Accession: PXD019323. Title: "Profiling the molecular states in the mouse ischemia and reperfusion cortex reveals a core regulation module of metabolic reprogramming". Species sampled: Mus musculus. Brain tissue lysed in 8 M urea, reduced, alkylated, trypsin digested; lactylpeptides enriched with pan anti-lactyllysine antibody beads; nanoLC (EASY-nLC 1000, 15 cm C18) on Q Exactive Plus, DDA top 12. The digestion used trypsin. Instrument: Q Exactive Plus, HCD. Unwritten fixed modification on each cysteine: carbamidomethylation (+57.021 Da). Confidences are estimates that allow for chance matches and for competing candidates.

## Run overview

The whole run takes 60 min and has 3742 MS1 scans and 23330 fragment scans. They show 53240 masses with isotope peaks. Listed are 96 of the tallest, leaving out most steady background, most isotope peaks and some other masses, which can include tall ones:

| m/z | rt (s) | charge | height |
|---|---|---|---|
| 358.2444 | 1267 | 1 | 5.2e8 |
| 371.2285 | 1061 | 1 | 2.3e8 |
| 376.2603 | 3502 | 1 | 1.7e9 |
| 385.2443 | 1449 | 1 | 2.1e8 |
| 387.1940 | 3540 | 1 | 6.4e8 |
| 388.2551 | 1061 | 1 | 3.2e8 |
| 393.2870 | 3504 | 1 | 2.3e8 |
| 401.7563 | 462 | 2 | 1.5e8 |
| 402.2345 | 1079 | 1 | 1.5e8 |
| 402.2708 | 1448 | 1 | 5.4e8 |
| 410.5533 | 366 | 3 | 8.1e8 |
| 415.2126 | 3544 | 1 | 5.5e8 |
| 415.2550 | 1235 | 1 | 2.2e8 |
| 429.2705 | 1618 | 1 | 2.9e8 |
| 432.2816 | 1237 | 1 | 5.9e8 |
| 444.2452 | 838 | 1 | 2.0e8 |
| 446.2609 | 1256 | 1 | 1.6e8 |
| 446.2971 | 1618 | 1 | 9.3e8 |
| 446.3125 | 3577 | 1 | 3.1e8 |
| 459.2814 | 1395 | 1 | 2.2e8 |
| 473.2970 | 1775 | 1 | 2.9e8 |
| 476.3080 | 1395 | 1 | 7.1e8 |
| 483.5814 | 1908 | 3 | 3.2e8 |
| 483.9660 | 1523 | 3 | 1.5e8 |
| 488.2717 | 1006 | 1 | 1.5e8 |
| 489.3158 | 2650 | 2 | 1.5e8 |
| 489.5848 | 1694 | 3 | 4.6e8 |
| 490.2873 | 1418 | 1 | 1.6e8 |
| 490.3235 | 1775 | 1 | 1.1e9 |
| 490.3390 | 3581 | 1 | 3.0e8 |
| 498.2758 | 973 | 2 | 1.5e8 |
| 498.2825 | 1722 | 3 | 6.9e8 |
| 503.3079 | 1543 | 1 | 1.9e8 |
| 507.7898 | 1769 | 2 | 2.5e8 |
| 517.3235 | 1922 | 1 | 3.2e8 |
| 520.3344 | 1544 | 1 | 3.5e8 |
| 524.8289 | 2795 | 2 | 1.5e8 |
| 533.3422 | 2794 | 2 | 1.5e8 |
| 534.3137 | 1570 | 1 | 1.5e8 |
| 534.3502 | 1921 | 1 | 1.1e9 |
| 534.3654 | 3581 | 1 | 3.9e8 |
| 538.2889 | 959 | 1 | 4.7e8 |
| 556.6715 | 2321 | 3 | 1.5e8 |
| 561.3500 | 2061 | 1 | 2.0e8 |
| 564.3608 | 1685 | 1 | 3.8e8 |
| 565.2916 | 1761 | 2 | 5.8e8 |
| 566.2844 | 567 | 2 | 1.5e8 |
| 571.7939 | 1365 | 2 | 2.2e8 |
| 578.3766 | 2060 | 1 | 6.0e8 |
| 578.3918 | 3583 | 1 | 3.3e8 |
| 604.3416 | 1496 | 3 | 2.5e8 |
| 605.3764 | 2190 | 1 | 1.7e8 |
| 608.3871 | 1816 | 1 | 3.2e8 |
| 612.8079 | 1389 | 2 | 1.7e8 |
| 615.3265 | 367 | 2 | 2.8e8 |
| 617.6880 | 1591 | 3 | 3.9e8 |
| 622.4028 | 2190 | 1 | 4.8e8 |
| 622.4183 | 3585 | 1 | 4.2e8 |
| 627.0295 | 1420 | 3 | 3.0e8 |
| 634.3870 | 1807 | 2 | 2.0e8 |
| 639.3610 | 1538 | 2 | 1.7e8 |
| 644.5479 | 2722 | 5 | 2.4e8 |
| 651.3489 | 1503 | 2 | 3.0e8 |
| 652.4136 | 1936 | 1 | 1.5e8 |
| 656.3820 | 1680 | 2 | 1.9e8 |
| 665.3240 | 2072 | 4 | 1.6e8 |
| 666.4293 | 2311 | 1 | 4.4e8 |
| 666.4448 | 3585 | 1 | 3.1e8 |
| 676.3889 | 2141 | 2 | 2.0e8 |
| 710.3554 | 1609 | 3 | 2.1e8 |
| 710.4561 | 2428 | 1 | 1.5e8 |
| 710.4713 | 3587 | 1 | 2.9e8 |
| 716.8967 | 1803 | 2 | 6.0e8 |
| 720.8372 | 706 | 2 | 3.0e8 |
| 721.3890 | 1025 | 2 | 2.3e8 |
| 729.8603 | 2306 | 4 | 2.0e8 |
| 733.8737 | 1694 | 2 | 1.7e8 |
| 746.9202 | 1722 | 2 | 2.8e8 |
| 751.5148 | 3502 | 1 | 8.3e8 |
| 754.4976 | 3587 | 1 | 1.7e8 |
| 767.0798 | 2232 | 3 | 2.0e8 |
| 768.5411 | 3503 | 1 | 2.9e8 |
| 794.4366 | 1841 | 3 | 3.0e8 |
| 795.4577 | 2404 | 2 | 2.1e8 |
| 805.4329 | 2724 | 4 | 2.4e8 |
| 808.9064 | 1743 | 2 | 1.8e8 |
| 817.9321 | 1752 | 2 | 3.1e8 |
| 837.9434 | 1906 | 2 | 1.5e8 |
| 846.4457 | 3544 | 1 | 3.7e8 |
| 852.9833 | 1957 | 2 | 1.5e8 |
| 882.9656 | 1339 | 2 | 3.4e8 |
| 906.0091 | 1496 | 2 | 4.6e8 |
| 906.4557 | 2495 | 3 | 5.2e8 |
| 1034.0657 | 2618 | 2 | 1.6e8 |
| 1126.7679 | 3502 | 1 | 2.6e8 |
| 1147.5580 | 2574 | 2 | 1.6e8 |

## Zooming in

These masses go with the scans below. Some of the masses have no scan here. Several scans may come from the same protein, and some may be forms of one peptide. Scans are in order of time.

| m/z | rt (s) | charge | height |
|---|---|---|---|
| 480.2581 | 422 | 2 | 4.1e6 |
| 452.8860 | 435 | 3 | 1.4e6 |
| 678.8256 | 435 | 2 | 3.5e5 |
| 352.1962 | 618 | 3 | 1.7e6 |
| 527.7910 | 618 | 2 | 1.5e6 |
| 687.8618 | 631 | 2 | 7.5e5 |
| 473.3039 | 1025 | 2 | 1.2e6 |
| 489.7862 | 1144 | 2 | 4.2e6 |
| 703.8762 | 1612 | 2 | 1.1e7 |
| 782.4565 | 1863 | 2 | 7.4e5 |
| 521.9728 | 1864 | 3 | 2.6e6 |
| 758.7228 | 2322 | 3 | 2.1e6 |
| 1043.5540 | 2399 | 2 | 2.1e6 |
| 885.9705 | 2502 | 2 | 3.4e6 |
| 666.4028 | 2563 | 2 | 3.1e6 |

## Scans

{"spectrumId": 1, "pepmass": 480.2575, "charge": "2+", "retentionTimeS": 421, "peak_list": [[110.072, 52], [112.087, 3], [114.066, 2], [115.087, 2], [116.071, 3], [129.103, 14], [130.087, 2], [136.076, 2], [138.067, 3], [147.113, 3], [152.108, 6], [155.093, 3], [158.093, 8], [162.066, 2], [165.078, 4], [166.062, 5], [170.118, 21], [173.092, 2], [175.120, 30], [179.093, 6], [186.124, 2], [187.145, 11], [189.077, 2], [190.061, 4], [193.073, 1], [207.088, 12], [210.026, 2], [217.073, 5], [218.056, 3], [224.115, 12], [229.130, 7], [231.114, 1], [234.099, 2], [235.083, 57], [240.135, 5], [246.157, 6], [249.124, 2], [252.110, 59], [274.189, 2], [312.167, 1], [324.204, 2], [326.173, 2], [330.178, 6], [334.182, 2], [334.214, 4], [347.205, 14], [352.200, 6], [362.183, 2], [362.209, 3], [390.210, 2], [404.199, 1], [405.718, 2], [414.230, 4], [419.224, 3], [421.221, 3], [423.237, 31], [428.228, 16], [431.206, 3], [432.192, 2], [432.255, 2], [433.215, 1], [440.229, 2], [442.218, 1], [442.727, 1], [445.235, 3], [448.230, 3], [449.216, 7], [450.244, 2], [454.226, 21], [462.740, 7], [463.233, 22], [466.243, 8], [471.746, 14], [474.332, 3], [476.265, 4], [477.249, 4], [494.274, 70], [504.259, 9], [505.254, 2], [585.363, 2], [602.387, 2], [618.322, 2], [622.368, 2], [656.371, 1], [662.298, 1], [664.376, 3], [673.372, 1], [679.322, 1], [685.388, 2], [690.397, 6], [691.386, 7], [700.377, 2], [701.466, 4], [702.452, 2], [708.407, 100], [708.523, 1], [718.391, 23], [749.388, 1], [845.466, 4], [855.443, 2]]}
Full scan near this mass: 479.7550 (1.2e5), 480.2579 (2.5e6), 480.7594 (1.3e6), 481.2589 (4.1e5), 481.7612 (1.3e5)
Proposed peptide: NHK[hydroxyisobutyryl]FTAR [90%]
Explained peaks: Imm-H (110.072), Imm-R-NH3 (112.087), y1-NH3 (158.093), int. TA (173.092), y1 (175.120), a2 (224.115), y2-NH3 (229.130), int. FT-H2O (231.114), b2-H2O (234.099), b2-NH3 (235.083), y2 (246.157), int. FT (249.124), b2 (252.110), int. HK[hydroxyisobutyryl]-CO (324.204), y3-NH3 (330.178), int. K[hydroxyisobutyryl]F-CO (334.214), y3 (347.205), int. HK[hydroxyisobutyryl] (352.200), int. K[hydroxyisobutyryl]F (362.209), y6-H2O^2 (414.230), y6^2 (423.237), b3-H2O (448.230), b3-NH3 (449.216), b3 (466.243), p-NH3^2 (471.746), y4-H2O (476.265), y4-NH3 (477.249), y4 (494.274), y5-H2O (690.397), y5-NH3 (691.386), y5 (708.407), y6 (845.466)

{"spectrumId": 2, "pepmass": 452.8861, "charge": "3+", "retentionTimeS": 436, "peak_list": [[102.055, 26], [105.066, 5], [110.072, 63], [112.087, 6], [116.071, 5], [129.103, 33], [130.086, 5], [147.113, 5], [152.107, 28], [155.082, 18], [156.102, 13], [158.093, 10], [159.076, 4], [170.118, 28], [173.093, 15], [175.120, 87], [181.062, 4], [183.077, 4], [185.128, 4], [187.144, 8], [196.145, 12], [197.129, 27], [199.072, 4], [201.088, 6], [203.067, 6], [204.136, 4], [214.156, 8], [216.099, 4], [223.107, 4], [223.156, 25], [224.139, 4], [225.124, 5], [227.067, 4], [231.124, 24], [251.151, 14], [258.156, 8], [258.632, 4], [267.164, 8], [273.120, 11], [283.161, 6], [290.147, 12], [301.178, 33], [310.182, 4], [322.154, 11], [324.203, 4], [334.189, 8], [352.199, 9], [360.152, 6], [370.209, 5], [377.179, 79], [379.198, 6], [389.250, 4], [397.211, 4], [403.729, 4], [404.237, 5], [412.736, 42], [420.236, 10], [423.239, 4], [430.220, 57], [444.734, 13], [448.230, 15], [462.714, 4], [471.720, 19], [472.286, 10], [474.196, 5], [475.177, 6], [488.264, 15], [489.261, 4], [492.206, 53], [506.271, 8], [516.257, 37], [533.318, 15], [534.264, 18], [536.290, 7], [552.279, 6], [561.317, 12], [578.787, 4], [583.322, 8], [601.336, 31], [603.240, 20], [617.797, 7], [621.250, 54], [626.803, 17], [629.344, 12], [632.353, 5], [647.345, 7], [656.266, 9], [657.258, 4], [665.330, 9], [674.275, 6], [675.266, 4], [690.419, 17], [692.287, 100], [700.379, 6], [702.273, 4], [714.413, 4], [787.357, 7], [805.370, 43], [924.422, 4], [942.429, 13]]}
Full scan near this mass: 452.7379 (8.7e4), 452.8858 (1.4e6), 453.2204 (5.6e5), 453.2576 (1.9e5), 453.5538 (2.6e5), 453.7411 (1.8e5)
Proposed peptide: EAK[hydroxyisobutyryl]HIAEDSDR [90%]
Explained peaks: a1 (102.055), Imm-H (110.072), Imm-R-NH3 (112.087), y1-NH3 (158.093), a2 (173.093), y1 (175.120), b2-H2O (183.077), int. IA (185.128), b2 (201.088), int. DS (203.067), int. HI-CO (223.156), int. HI (251.151), y2-NH3 (273.120), y2 (290.147), int. K[hydroxyisobutyryl]H-CO (324.203), int. K[hydroxyisobutyryl]H (352.199), y3-NH3 (360.152), y3 (377.179), b3-H2O (397.211), int. AK[hydroxyisobutyryl]H (423.239), y8-H2O^2 (462.714), y8^2 (471.720), y4-H2O (474.196), y4-NH3 (475.177), y4 (492.206), b4 (552.279), y9^2 (578.787), y5-H2O (603.240), y5 (621.250), y6-H2O (674.275), y6-NH3 (675.266), y6 (692.287), y7-H2O (787.357), y7 (805.370), y8-H2O (924.422), y8 (942.429)

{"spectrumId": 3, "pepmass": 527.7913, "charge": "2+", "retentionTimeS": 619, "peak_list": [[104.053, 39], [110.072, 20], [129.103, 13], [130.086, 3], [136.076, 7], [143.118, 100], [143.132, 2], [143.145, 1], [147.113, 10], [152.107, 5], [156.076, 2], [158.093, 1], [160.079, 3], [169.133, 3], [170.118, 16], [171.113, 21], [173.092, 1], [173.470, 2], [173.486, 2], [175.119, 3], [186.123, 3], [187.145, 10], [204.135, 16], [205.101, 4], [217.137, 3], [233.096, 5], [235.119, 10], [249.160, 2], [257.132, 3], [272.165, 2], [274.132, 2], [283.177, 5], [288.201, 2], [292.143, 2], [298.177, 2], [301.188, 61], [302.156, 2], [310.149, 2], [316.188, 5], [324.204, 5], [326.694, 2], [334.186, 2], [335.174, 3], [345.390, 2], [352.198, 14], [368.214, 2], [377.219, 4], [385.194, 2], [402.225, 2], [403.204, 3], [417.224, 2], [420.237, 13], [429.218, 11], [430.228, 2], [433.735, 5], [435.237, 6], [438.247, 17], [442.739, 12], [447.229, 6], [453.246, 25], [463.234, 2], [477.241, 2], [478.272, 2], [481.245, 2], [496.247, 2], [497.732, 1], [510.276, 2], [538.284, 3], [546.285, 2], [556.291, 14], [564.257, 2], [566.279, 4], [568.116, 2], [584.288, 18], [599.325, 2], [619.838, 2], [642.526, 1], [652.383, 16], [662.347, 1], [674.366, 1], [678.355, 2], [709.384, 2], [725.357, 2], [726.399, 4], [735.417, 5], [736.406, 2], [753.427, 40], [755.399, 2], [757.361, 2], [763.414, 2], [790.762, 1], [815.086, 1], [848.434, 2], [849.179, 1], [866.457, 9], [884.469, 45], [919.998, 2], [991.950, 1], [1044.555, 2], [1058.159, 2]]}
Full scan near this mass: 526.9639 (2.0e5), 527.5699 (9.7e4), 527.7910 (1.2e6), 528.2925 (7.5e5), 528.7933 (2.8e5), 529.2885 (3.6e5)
Proposed peptide: GLMTK[hydroxyisobutyryl]HPGK [90%]
Explained peaks: Imm-M (104.053), Imm-H (110.072), y1-H2O (129.103), y1-NH3 (130.086), a2 (143.118), y1 (147.113), b2 (171.113), y2-H2O (186.123), y2 (204.135), int. MT-CO (205.101), int. MT (233.096), int. HP (235.119), y3-H2O (283.177), int. HPG (292.143), int. TK[hydroxyisobutyryl]-H2O (298.177), y3 (301.188), b3 (302.156), int. TK[hydroxyisobutyryl] (316.188), int. K[hydroxyisobutyryl]H-CO (324.204), y5^2 (326.694), int. K[hydroxyisobutyryl]H (352.198), y6-H2O^2 (368.214), y6^2 (377.219), b4-H2O (385.194), b4 (403.204), b7-H2O^2 (417.224), y4-H2O (420.237), int. MTK[hydroxyisobutyryl]-H2O (429.218), y7-H2O^2 (433.735), int. TK[hydroxyisobutyryl]H-H2O (435.237), y4 (438.247), y7^2 (442.739), int. MTK[hydroxyisobutyryl] (447.229), int. TK[hydroxyisobutyryl]H (453.246), int. MTK[hydroxyisobutyryl]H (584.288), b5-H2O (599.325), y5 (652.383), y6-H2O (735.417), y6-NH3 (736.406), y6 (753.427), y7-H2O (866.457), y7 (884.469)

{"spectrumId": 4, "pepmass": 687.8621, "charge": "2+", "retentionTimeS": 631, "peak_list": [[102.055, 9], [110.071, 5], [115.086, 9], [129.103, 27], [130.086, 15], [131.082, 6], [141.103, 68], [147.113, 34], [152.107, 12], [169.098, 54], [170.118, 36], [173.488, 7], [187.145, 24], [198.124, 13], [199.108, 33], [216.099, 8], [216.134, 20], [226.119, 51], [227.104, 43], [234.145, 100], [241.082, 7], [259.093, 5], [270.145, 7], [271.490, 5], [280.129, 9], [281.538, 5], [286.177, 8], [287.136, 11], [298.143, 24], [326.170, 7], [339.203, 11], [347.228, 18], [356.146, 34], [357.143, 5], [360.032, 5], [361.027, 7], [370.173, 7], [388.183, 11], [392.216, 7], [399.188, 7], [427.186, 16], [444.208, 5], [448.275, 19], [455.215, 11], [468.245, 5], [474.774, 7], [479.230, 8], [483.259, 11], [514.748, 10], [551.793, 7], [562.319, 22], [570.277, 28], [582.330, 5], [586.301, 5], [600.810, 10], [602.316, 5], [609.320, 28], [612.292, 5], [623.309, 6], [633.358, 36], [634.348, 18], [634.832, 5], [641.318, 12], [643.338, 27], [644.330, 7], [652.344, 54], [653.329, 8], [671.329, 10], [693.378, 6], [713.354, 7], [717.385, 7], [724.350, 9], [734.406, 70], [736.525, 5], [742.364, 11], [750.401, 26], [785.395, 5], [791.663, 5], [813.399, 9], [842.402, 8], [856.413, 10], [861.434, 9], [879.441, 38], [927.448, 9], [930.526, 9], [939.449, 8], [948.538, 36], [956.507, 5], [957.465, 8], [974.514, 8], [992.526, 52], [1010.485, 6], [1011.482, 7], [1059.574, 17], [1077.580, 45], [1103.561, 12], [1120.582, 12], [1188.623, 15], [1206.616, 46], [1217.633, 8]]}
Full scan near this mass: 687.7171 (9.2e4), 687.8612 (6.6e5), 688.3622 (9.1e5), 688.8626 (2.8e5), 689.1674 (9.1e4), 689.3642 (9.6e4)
Proposed peptide: APEEK[hydroxyisobutyryl]TANTISK [90%]
Explained peaks: Imm-E (102.055), y1-H2O (129.103), y1-NH3 (130.086), a2 (141.103), y1 (147.113), b2 (169.098), int. PE-CO (199.108), int. NT (216.099), y2-H2O (216.134), int. PE (227.104), y2 (234.145), int. EE-H2O (241.082), int. EE (259.093), a3 (270.145), b3-H2O (280.129), int. TAN (287.136), b3 (298.143), y3 (347.228), int. PEE (356.146), int. TANT (388.183), a4 (399.188), b4 (427.186), y4 (448.275), b8-H2O^2 (455.215), y8^2 (474.774), b9^2 (514.748), y5 (562.319), int. PEEK[hydroxyisobutyryl] (570.277), b5-H2O (623.309), y6 (633.358), b5 (641.318), y11-H2O^2 (643.338), y11^2 (652.344), int. PEEK[hydroxyisobutyryl]T (671.329), y7-NH3 (717.385), b6-H2O (724.350), y7 (734.406), b6 (742.364), b7 (813.399), b8 (927.448), y8-H2O (930.526), y8 (948.538), b9-H2O (1010.485), b9-NH3 (1011.482), y9-H2O (1059.574), y9 (1077.580), y10-H2O (1188.623), y10 (1206.616)

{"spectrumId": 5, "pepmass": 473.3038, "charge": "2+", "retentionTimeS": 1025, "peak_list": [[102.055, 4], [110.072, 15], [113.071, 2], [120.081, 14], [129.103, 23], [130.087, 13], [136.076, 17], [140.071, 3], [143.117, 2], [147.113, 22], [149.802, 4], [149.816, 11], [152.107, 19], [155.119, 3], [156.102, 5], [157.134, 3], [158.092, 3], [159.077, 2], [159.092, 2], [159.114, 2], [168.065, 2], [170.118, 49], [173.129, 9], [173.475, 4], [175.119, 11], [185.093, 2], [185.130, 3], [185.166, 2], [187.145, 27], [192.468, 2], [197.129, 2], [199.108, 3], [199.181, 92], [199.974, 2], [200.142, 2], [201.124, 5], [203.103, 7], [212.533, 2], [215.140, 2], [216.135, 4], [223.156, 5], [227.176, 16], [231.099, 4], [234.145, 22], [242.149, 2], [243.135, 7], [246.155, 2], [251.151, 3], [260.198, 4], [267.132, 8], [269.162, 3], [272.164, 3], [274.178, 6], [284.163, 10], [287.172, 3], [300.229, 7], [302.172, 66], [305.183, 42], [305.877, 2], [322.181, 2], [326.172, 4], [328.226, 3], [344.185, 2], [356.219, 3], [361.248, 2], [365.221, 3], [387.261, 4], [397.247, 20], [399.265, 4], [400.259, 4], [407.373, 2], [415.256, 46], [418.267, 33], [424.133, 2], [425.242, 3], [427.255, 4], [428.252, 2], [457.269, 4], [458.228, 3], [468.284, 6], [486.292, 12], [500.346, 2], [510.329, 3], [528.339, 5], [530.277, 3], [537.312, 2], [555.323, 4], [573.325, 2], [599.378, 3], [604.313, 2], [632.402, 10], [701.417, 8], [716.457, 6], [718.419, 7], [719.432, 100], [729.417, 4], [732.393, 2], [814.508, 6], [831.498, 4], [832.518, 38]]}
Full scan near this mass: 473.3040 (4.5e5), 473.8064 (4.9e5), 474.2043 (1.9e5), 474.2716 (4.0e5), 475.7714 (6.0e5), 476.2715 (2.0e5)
Proposed peptide: ILSK[hydroxyisobutyryl]IASK [90%]
Explained peaks: y1-H2O (129.103), y1-NH3 (130.087), y1 (147.113), int. IA-CO (157.134), int. AS (159.077), int. IA (185.130), a2 (199.181), y4-NH3^2 (201.124), y2-H2O (216.135), b2 (227.176), y2 (234.145), int. IAS (272.164), int. SK[hydroxyisobutyryl]-CO (274.178), int. SK[hydroxyisobutyryl]-H2O (284.163), y3-H2O (287.172), int. K[hydroxyisobutyryl]I-CO (300.229), int. SK[hydroxyisobutyryl] (302.172), y3 (305.183), int. K[hydroxyisobutyryl]I (328.226), int. LSK[hydroxyisobutyryl]-H2O (397.247), int. K[hydroxyisobutyryl]IA (399.265), y4-H2O (400.259), int. LSK[hydroxyisobutyryl] (415.256), y4 (418.267), int. SK[hydroxyisobutyryl]IA (486.292), a4 (500.346), b4-H2O (510.329), b4 (528.339), y5 (632.402), y6-H2O (701.417), y6 (719.432), y7-H2O (814.508), y7 (832.518)

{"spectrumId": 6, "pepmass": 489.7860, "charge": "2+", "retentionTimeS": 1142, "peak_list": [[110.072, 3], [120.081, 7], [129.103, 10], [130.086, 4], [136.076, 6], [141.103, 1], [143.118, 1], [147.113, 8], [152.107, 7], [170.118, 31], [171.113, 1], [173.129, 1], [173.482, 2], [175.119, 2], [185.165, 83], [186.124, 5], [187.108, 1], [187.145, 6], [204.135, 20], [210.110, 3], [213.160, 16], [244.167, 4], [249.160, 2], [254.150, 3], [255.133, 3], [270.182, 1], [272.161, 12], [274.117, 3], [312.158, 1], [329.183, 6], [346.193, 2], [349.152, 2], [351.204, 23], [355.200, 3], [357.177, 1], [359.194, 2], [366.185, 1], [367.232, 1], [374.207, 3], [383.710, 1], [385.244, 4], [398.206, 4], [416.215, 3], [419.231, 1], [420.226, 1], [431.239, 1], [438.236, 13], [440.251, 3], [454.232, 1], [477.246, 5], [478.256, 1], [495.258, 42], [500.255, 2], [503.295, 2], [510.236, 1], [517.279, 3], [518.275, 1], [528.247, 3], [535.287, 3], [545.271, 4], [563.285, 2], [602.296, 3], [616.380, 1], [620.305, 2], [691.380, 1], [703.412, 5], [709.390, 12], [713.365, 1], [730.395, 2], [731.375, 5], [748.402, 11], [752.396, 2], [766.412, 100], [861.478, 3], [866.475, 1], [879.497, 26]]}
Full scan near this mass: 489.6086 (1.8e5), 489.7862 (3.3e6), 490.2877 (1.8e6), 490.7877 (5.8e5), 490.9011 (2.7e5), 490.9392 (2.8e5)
Proposed peptide: VLGK[hydroxyisobutyryl]GSFGK [90%]
Explained peaks: Imm-F (120.081), y1-H2O (129.103), y1-NH3 (130.086), int. LG-CO (143.118), y1 (147.113), int. LG (171.113), a2 (185.165), y2-H2O (186.124), y2-NH3 (187.108), y2 (204.135), b2 (213.160), int. GK[hydroxyisobutyryl]-CO (244.167), b3 (270.182), int. GK[hydroxyisobutyryl] (272.161), int. GK[hydroxyisobutyryl]G (329.183), y6-H2O^2 (346.193), int. GSFG (349.152), y3 (351.204), y6^2 (355.200), int. K[hydroxyisobutyryl]GS (359.194), y7^2 (383.710), int. LGK[hydroxyisobutyryl] (385.244), int. GK[hydroxyisobutyryl]GS (416.215), y4-H2O (420.226), y4 (438.236), y8^2 (440.251), y5-H2O (477.246), y5 (495.258), y6-H2O (691.380), y6 (709.390), y7-H2O (748.402), y7 (766.412), y8-H2O (861.478), y8 (879.497)

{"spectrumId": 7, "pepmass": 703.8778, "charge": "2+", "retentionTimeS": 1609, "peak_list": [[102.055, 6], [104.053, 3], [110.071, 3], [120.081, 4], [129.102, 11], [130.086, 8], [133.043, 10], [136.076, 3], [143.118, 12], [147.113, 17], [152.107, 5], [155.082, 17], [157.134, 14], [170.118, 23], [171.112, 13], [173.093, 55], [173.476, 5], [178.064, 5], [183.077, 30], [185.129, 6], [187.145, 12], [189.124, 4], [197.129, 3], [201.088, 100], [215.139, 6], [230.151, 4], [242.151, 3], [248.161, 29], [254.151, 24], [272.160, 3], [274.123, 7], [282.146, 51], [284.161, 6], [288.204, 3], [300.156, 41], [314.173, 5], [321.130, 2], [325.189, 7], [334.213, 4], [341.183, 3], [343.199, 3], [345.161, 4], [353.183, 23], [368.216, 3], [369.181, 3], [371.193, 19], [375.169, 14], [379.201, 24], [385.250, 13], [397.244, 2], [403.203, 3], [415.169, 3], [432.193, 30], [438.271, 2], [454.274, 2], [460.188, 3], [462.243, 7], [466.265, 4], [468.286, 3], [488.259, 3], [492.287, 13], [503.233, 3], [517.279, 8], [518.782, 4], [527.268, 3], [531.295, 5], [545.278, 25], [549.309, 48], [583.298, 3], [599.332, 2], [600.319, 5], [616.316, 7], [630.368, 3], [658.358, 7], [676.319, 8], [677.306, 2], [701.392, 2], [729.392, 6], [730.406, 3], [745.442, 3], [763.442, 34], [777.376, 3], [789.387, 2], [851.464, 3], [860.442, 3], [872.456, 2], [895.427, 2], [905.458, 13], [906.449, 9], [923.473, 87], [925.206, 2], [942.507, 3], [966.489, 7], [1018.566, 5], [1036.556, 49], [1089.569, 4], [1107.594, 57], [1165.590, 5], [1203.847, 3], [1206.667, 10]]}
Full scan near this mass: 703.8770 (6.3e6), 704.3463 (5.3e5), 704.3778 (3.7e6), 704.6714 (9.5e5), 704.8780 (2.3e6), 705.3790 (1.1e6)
Proposed peptide: EAVAICK[hydroxyisobutyryl]GLMTK [90%]
Explained peaks: a1 (102.055), Imm-M (104.053), y1-H2O (129.102), y1-NH3 (130.086), Imm-C(cam) (133.043), int. AV-CO (143.118), y1 (147.113), int. AI-CO (157.134), int. AV (171.112), a2 (173.093), b2-H2O (183.077), int. AI (185.129), b2 (201.088), y2-H2O (230.151), int. AVA (242.151), y2 (248.161), a3 (272.160), int. IC (274.123), b3-H2O (282.146), b3 (300.156), a4 (343.199), int. AIC (345.161), b4-H2O (353.183), b4 (371.193), int. CK[hydroxyisobutyryl] (375.169), y3 (379.201), int. GLMT (403.203), int. CK[hydroxyisobutyryl]G (432.193), y7^2 (462.243), b5-H2O (466.265), int. ICK[hydroxyisobutyryl] (488.259), y4 (492.287), y8^2 (518.782), y5-H2O (531.295), int. ICK[hydroxyisobutyryl]G (545.278), y5 (549.309), y6 (763.442), y7-H2O (905.458), y7-NH3 (906.449), y7 (923.473), y8 (1036.556), y9 (1107.594), y10 (1206.667)

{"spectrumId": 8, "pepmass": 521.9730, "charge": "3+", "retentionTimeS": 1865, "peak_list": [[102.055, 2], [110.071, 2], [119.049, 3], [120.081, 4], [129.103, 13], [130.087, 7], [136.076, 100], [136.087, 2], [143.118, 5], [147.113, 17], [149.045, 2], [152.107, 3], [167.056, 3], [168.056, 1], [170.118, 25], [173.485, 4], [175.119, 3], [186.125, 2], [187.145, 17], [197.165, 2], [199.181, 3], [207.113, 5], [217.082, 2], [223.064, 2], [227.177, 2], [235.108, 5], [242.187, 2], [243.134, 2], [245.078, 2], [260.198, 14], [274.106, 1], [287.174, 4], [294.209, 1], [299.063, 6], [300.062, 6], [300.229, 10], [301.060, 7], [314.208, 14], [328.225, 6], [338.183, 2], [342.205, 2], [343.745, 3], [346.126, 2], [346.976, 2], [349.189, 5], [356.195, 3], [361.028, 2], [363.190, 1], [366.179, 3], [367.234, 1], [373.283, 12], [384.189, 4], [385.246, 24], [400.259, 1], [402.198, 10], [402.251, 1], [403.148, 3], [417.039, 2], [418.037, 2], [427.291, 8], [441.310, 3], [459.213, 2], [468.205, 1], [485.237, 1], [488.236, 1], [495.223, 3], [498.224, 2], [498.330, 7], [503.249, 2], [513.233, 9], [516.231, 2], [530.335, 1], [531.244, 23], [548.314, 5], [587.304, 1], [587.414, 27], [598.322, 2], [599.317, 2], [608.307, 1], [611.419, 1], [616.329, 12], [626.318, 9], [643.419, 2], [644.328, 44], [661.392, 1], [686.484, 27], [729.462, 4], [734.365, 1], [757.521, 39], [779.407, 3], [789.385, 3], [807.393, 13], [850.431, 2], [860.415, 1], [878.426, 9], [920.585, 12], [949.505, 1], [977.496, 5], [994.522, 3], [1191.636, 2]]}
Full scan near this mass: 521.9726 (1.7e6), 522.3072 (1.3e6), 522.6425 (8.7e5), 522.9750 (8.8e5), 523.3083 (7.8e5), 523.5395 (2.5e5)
Proposed peptide: KGTDELYAVK[hydroxyisobutyryl]ILK [90%]
Explained peaks: Imm-E (102.055), y1-H2O (129.103), y1-NH3 (130.087), Imm-Y (136.076), y1 (147.113), b2 (186.125), y3^2 (187.145), int. IL-CO (199.181), int. YA-CO (207.113), int. TD (217.082), int. IL (227.177), int. YA (235.108), y2-H2O (242.187), int. EL (243.134), int. DE (245.078), y2 (260.198), int. GTD (274.106), b3 (287.174), y4^2 (294.209), int. K[hydroxyisobutyryl]I-CO (300.229), int. VK[hydroxyisobutyryl] (314.208), int. K[hydroxyisobutyryl]I (328.225), y5^2 (343.745), int. TDE (346.126), y3 (373.283), b4-H2O (384.189), int. AVK[hydroxyisobutyryl] (385.246), b4 (402.198), int. GTDE (403.148), int. VK[hydroxyisobutyryl]I (427.291), int. K[hydroxyisobutyryl]IL (441.310), int. TDEL (459.213), int. AVK[hydroxyisobutyryl]I (498.330), a5 (503.249), b5-H2O (513.233), b5 (531.244), int. YAVK[hydroxyisobutyryl] (548.314), y4 (587.414), a6 (616.329), b6-H2O (626.318), b6 (644.328), y5 (686.484), y6 (757.521), b7-H2O (789.385), b7 (807.393), a8 (850.431), b8-H2O (860.415), b8 (878.426), y7 (920.585), a9 (949.505), b9 (977.496), b10 (1191.636)

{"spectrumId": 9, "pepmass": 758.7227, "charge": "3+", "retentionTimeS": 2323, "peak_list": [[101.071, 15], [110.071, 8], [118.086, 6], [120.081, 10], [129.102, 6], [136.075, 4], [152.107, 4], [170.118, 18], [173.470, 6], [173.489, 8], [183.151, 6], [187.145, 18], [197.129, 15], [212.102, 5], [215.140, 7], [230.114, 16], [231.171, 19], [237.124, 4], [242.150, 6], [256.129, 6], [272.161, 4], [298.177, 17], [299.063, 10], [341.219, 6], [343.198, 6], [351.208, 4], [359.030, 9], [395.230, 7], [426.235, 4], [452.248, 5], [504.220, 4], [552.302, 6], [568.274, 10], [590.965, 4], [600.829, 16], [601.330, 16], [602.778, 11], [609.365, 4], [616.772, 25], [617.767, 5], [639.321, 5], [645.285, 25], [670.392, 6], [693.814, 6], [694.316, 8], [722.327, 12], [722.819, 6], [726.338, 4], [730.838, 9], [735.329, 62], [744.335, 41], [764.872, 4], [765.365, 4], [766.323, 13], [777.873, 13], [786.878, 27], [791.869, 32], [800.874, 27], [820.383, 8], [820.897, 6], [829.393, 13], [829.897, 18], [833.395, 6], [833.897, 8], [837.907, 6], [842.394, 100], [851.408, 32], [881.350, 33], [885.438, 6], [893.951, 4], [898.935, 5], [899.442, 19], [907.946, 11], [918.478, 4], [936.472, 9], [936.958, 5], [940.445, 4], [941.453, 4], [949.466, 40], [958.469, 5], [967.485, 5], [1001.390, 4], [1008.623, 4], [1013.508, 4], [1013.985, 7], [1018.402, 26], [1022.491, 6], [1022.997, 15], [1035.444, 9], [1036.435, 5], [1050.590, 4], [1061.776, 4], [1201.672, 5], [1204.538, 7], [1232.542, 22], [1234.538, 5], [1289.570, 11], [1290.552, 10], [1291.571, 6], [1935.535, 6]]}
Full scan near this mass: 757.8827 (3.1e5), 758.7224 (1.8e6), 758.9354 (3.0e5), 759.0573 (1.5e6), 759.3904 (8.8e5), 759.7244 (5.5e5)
Proposed peptide: TMDRFDDHK[hydroxyisobutyryl]GPTITLTQIV [90%]
Explained peaks: Imm-Q (101.071), Imm-H (110.071), y1 (118.086), Imm-F (120.081), int. TI-CO (187.145), int. TI-H2O (197.129), int. TQ-H2O (212.102), int. TI (215.140), int. TQ (230.114), y2 (231.171), int. QI (242.150), int. GPT (256.129), int. K[hydroxyisobutyryl]G (272.161), y3-H2O (341.219), int. LTQ (343.198), b4 (504.220), b9^2 (616.772), b10^2 (645.285), b11^2 (693.814), b11^2 M+1 (694.316), b12-H2O^2 (735.329), b12^2 (744.335), b6 (766.323), b13-H2O^2 (791.869), b13^2 (800.874), b14-H2O^2 (842.394), b14^2 (851.408), b7 (881.350), b15-H2O^2 (898.935), b15-NH3^2 (899.442), b15^2 (907.946), b16-H2O^2 (949.466), b16^2 (958.469), b8-NH3 (1001.390), b17-H2O^2 (1013.508), b17-NH3^2 (1013.985), b8 (1018.402), b17^2 (1022.491), b9 (1232.542), b10 (1289.570)

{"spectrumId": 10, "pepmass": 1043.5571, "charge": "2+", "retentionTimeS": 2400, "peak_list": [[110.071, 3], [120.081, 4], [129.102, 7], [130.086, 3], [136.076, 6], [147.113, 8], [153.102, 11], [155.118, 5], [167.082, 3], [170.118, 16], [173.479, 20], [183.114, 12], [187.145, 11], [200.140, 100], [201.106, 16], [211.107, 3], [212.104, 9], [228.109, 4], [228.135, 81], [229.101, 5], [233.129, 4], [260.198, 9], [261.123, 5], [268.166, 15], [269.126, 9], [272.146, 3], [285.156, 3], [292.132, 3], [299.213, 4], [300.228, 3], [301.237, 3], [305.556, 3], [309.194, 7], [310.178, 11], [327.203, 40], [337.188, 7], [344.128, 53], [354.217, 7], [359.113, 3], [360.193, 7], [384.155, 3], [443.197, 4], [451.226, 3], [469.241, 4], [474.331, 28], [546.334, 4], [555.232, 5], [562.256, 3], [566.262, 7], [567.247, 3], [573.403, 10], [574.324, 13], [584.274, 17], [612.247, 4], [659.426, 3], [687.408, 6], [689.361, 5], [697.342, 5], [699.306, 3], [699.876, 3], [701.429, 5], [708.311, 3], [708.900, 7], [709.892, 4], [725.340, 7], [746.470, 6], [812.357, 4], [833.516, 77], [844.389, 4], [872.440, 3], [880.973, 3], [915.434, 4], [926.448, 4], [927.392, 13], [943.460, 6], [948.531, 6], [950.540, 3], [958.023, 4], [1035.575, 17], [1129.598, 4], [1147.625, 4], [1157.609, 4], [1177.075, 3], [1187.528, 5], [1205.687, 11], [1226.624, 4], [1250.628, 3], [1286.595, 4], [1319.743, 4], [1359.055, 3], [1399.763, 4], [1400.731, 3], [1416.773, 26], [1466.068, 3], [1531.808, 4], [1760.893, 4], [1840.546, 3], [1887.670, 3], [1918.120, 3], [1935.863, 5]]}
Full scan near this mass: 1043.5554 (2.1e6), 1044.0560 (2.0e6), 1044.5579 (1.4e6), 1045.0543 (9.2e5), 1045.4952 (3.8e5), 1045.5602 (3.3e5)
Proposed peptide: NLVPMDPNGLSDPYVK[hydroxyisobutyryl]LK [90%]
Explained peaks: y1-H2O (129.102), y1-NH3 (130.086), Imm-Y (136.076), y1 (147.113), a2 (200.140), int. PM-CO (201.106), b2-NH3 (211.107), int. PN (212.104), b2 (228.135), int. PM (229.101), int. PY-CO (233.129), y2 (260.198), int. PY (261.123), int. PNG (269.126), int. NGL (285.156), a3 (299.213), b3-H2O (309.194), b3-NH3 (310.178), b3 (327.203), int. PMD (344.128), int. PYV (360.193), int. DPNG (384.155), int. VPMD (443.197), int. PNGLS (469.241), y3 (474.331), y4 (573.403), int. PYVK[hydroxyisobutyryl] (574.324), int. PNGLSD (584.274), int. PMDPNG (612.247), int. PYVK[hydroxyisobutyryl]L (687.408), y12-H2O^2 (699.876), y12^2 (708.900), y6 (833.516), y7 (948.531), y8 (1035.575), y10 (1205.687), y11 (1319.743), y12-NH3 (1399.763), y12 (1416.773), y13 (1531.808)

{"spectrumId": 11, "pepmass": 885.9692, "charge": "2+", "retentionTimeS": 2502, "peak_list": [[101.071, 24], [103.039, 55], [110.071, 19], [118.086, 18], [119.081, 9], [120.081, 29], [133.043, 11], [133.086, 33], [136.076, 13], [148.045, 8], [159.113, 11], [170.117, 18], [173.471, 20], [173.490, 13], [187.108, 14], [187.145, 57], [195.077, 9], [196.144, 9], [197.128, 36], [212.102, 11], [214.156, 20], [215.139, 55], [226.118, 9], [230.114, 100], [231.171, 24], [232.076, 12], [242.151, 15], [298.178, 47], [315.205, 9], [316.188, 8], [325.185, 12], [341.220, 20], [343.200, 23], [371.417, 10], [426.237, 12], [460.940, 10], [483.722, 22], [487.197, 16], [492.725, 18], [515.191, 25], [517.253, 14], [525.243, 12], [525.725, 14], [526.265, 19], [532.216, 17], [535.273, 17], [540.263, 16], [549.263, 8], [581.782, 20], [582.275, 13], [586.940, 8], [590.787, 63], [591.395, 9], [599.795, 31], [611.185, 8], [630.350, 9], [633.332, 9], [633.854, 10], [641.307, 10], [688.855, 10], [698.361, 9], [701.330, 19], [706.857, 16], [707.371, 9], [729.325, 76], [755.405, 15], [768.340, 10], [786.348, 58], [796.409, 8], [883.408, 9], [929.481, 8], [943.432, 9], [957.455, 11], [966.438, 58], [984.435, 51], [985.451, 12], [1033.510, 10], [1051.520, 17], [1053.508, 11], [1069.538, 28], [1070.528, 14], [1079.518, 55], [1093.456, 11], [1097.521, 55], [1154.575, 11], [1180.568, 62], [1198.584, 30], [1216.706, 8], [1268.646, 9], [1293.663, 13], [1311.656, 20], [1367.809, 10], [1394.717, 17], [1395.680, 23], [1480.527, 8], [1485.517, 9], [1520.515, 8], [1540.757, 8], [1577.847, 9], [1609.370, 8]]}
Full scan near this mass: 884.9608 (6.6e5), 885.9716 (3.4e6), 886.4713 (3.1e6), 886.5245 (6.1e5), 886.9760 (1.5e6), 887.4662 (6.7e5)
Compared with scan 9, this peptide measures about 503.22 Da lighter. The peaks in common include scan 9's y1 and y2. Shifted by that mass, divided by the ion's charge: that scan's b8 to 515.191 (b4 here), b9 to 729.325 (b5 here), b10 to 786.348 (b6 here), b12^2 to 492.725 (b8^2 here), b13^2 to 549.263 (b9^2 here).
Proposed peptide: FDDHK[hydroxyisobutyryl]GPTITLTQIV [90%]
Explained peaks: Imm-Q (101.071), Imm-H (110.071), y1 (118.086), Imm-F (120.081), int. TI-CO (187.145), int. TI-H2O (197.128), int. TQ-H2O (212.102), int. QI-CO (214.156), int. TI (215.139), int. TQ (230.114), y2 (231.171), int. QI (242.151), int. TIT-H2O (298.178), int. TIT (316.188), int. LTQ-H2O (325.185), y3-H2O (341.220), int. LTQ (343.200), b8-H2O^2 (483.722), a4 (487.197), b8^2 (492.725), b4 (515.191), b9-H2O^2 (540.263), b9^2 (549.263), b10-H2O^2 (590.787), b10^2 (599.795), a5 (701.330), b12^2 (706.857), b5 (729.325), b6-H2O (768.340), b6 (786.348), b7 (883.408), b8-H2O (966.438), b8 (984.435), a9 (1069.538), b9-H2O (1079.518), b9 (1097.521), b10-H2O (1180.568), b10 (1198.584), b11-H2O (1293.663), b11 (1311.656), b12-H2O (1394.717), b12-NH3 (1395.680), b13 (1540.757)

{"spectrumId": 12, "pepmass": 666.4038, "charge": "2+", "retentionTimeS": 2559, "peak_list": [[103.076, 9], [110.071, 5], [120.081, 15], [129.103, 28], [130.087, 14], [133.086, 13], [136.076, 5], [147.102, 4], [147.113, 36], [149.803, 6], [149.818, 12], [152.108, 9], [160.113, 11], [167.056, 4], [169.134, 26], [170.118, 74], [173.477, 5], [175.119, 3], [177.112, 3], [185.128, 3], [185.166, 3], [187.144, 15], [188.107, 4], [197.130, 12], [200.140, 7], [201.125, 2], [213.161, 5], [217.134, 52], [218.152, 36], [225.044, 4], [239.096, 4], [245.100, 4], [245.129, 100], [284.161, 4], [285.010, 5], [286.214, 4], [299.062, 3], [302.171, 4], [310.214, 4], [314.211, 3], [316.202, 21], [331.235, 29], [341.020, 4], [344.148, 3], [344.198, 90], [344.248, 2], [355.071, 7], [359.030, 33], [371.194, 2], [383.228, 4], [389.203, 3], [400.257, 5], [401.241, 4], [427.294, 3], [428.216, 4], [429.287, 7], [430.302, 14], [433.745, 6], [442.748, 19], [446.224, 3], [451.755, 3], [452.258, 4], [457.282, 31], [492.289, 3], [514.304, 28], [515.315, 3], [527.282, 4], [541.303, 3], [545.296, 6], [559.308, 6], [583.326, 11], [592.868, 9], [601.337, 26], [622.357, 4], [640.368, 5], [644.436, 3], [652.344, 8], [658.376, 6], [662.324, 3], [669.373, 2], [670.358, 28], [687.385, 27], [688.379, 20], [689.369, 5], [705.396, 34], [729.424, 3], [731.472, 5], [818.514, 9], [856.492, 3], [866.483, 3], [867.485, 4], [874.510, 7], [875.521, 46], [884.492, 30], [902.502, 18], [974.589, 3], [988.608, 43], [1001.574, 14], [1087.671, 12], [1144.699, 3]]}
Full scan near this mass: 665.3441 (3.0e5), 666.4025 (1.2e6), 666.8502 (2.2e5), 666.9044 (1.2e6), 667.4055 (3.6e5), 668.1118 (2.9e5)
Proposed peptide: unidentified

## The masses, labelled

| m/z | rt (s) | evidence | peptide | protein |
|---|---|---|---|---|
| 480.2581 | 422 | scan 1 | NHK[hydroxyisobutyryl]FTAR | Prkcb |
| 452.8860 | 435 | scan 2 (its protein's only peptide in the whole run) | EAK[hydroxyisobutyryl]HIAEDSDR | Tpm2 (rests on one peptide) |
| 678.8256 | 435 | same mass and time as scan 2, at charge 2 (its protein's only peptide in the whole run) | EAK[hydroxyisobutyryl]HIAEDSDR | Tpm2 (rests on one peptide) |
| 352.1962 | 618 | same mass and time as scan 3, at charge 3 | GLMTK[hydroxyisobutyryl]HPGK | Prkcb |
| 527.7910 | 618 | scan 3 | GLMTK[hydroxyisobutyryl]HPGK | Prkcb |
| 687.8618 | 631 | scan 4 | APEEK[hydroxyisobutyryl]TANTISK | Prkcb |
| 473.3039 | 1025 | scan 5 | ILSK[hydroxyisobutyryl]IASK | Tnfaip8l3 |
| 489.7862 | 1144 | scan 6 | VLGK[hydroxyisobutyryl]GSFGK | Prkcb (or a close relative) |
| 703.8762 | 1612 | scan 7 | EAVAICK[hydroxyisobutyryl]GLMTK | Prkcb |
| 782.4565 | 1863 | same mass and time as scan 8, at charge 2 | KGTDELYAVK[hydroxyisobutyryl]ILK | Prkcb |
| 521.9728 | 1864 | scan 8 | KGTDELYAVK[hydroxyisobutyryl]ILK | Prkcb |
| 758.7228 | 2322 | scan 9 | TMDRFDDHK[hydroxyisobutyryl]GPTITLTQIV | Atp6ap1 |
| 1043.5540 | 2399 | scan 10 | NLVPMDPNGLSDPYVK[hydroxyisobutyryl]LK | Prkcb |
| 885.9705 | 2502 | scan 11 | FDDHK[hydroxyisobutyryl]GPTITLTQIV | Atp6ap1 |
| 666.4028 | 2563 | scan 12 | unlabelled | - |

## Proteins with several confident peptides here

- Scans 1, 3, 4, 6, 7, 8 and 10: 7 peptides of Protein kinase C beta type (Prkcb, P68404). These scans cover residues 36-42, 182-199, 316-327, 347-355, 362-374 and 567-582 of its 671 residues. 1 of the peptides could also come from a close relative.
- Scans 9 and 11: 2 peptides of V-type proton ATPase subunit S1 (Atp6ap1, Q9R1Q9). These scans cover residues 445-463 of its 463 residues.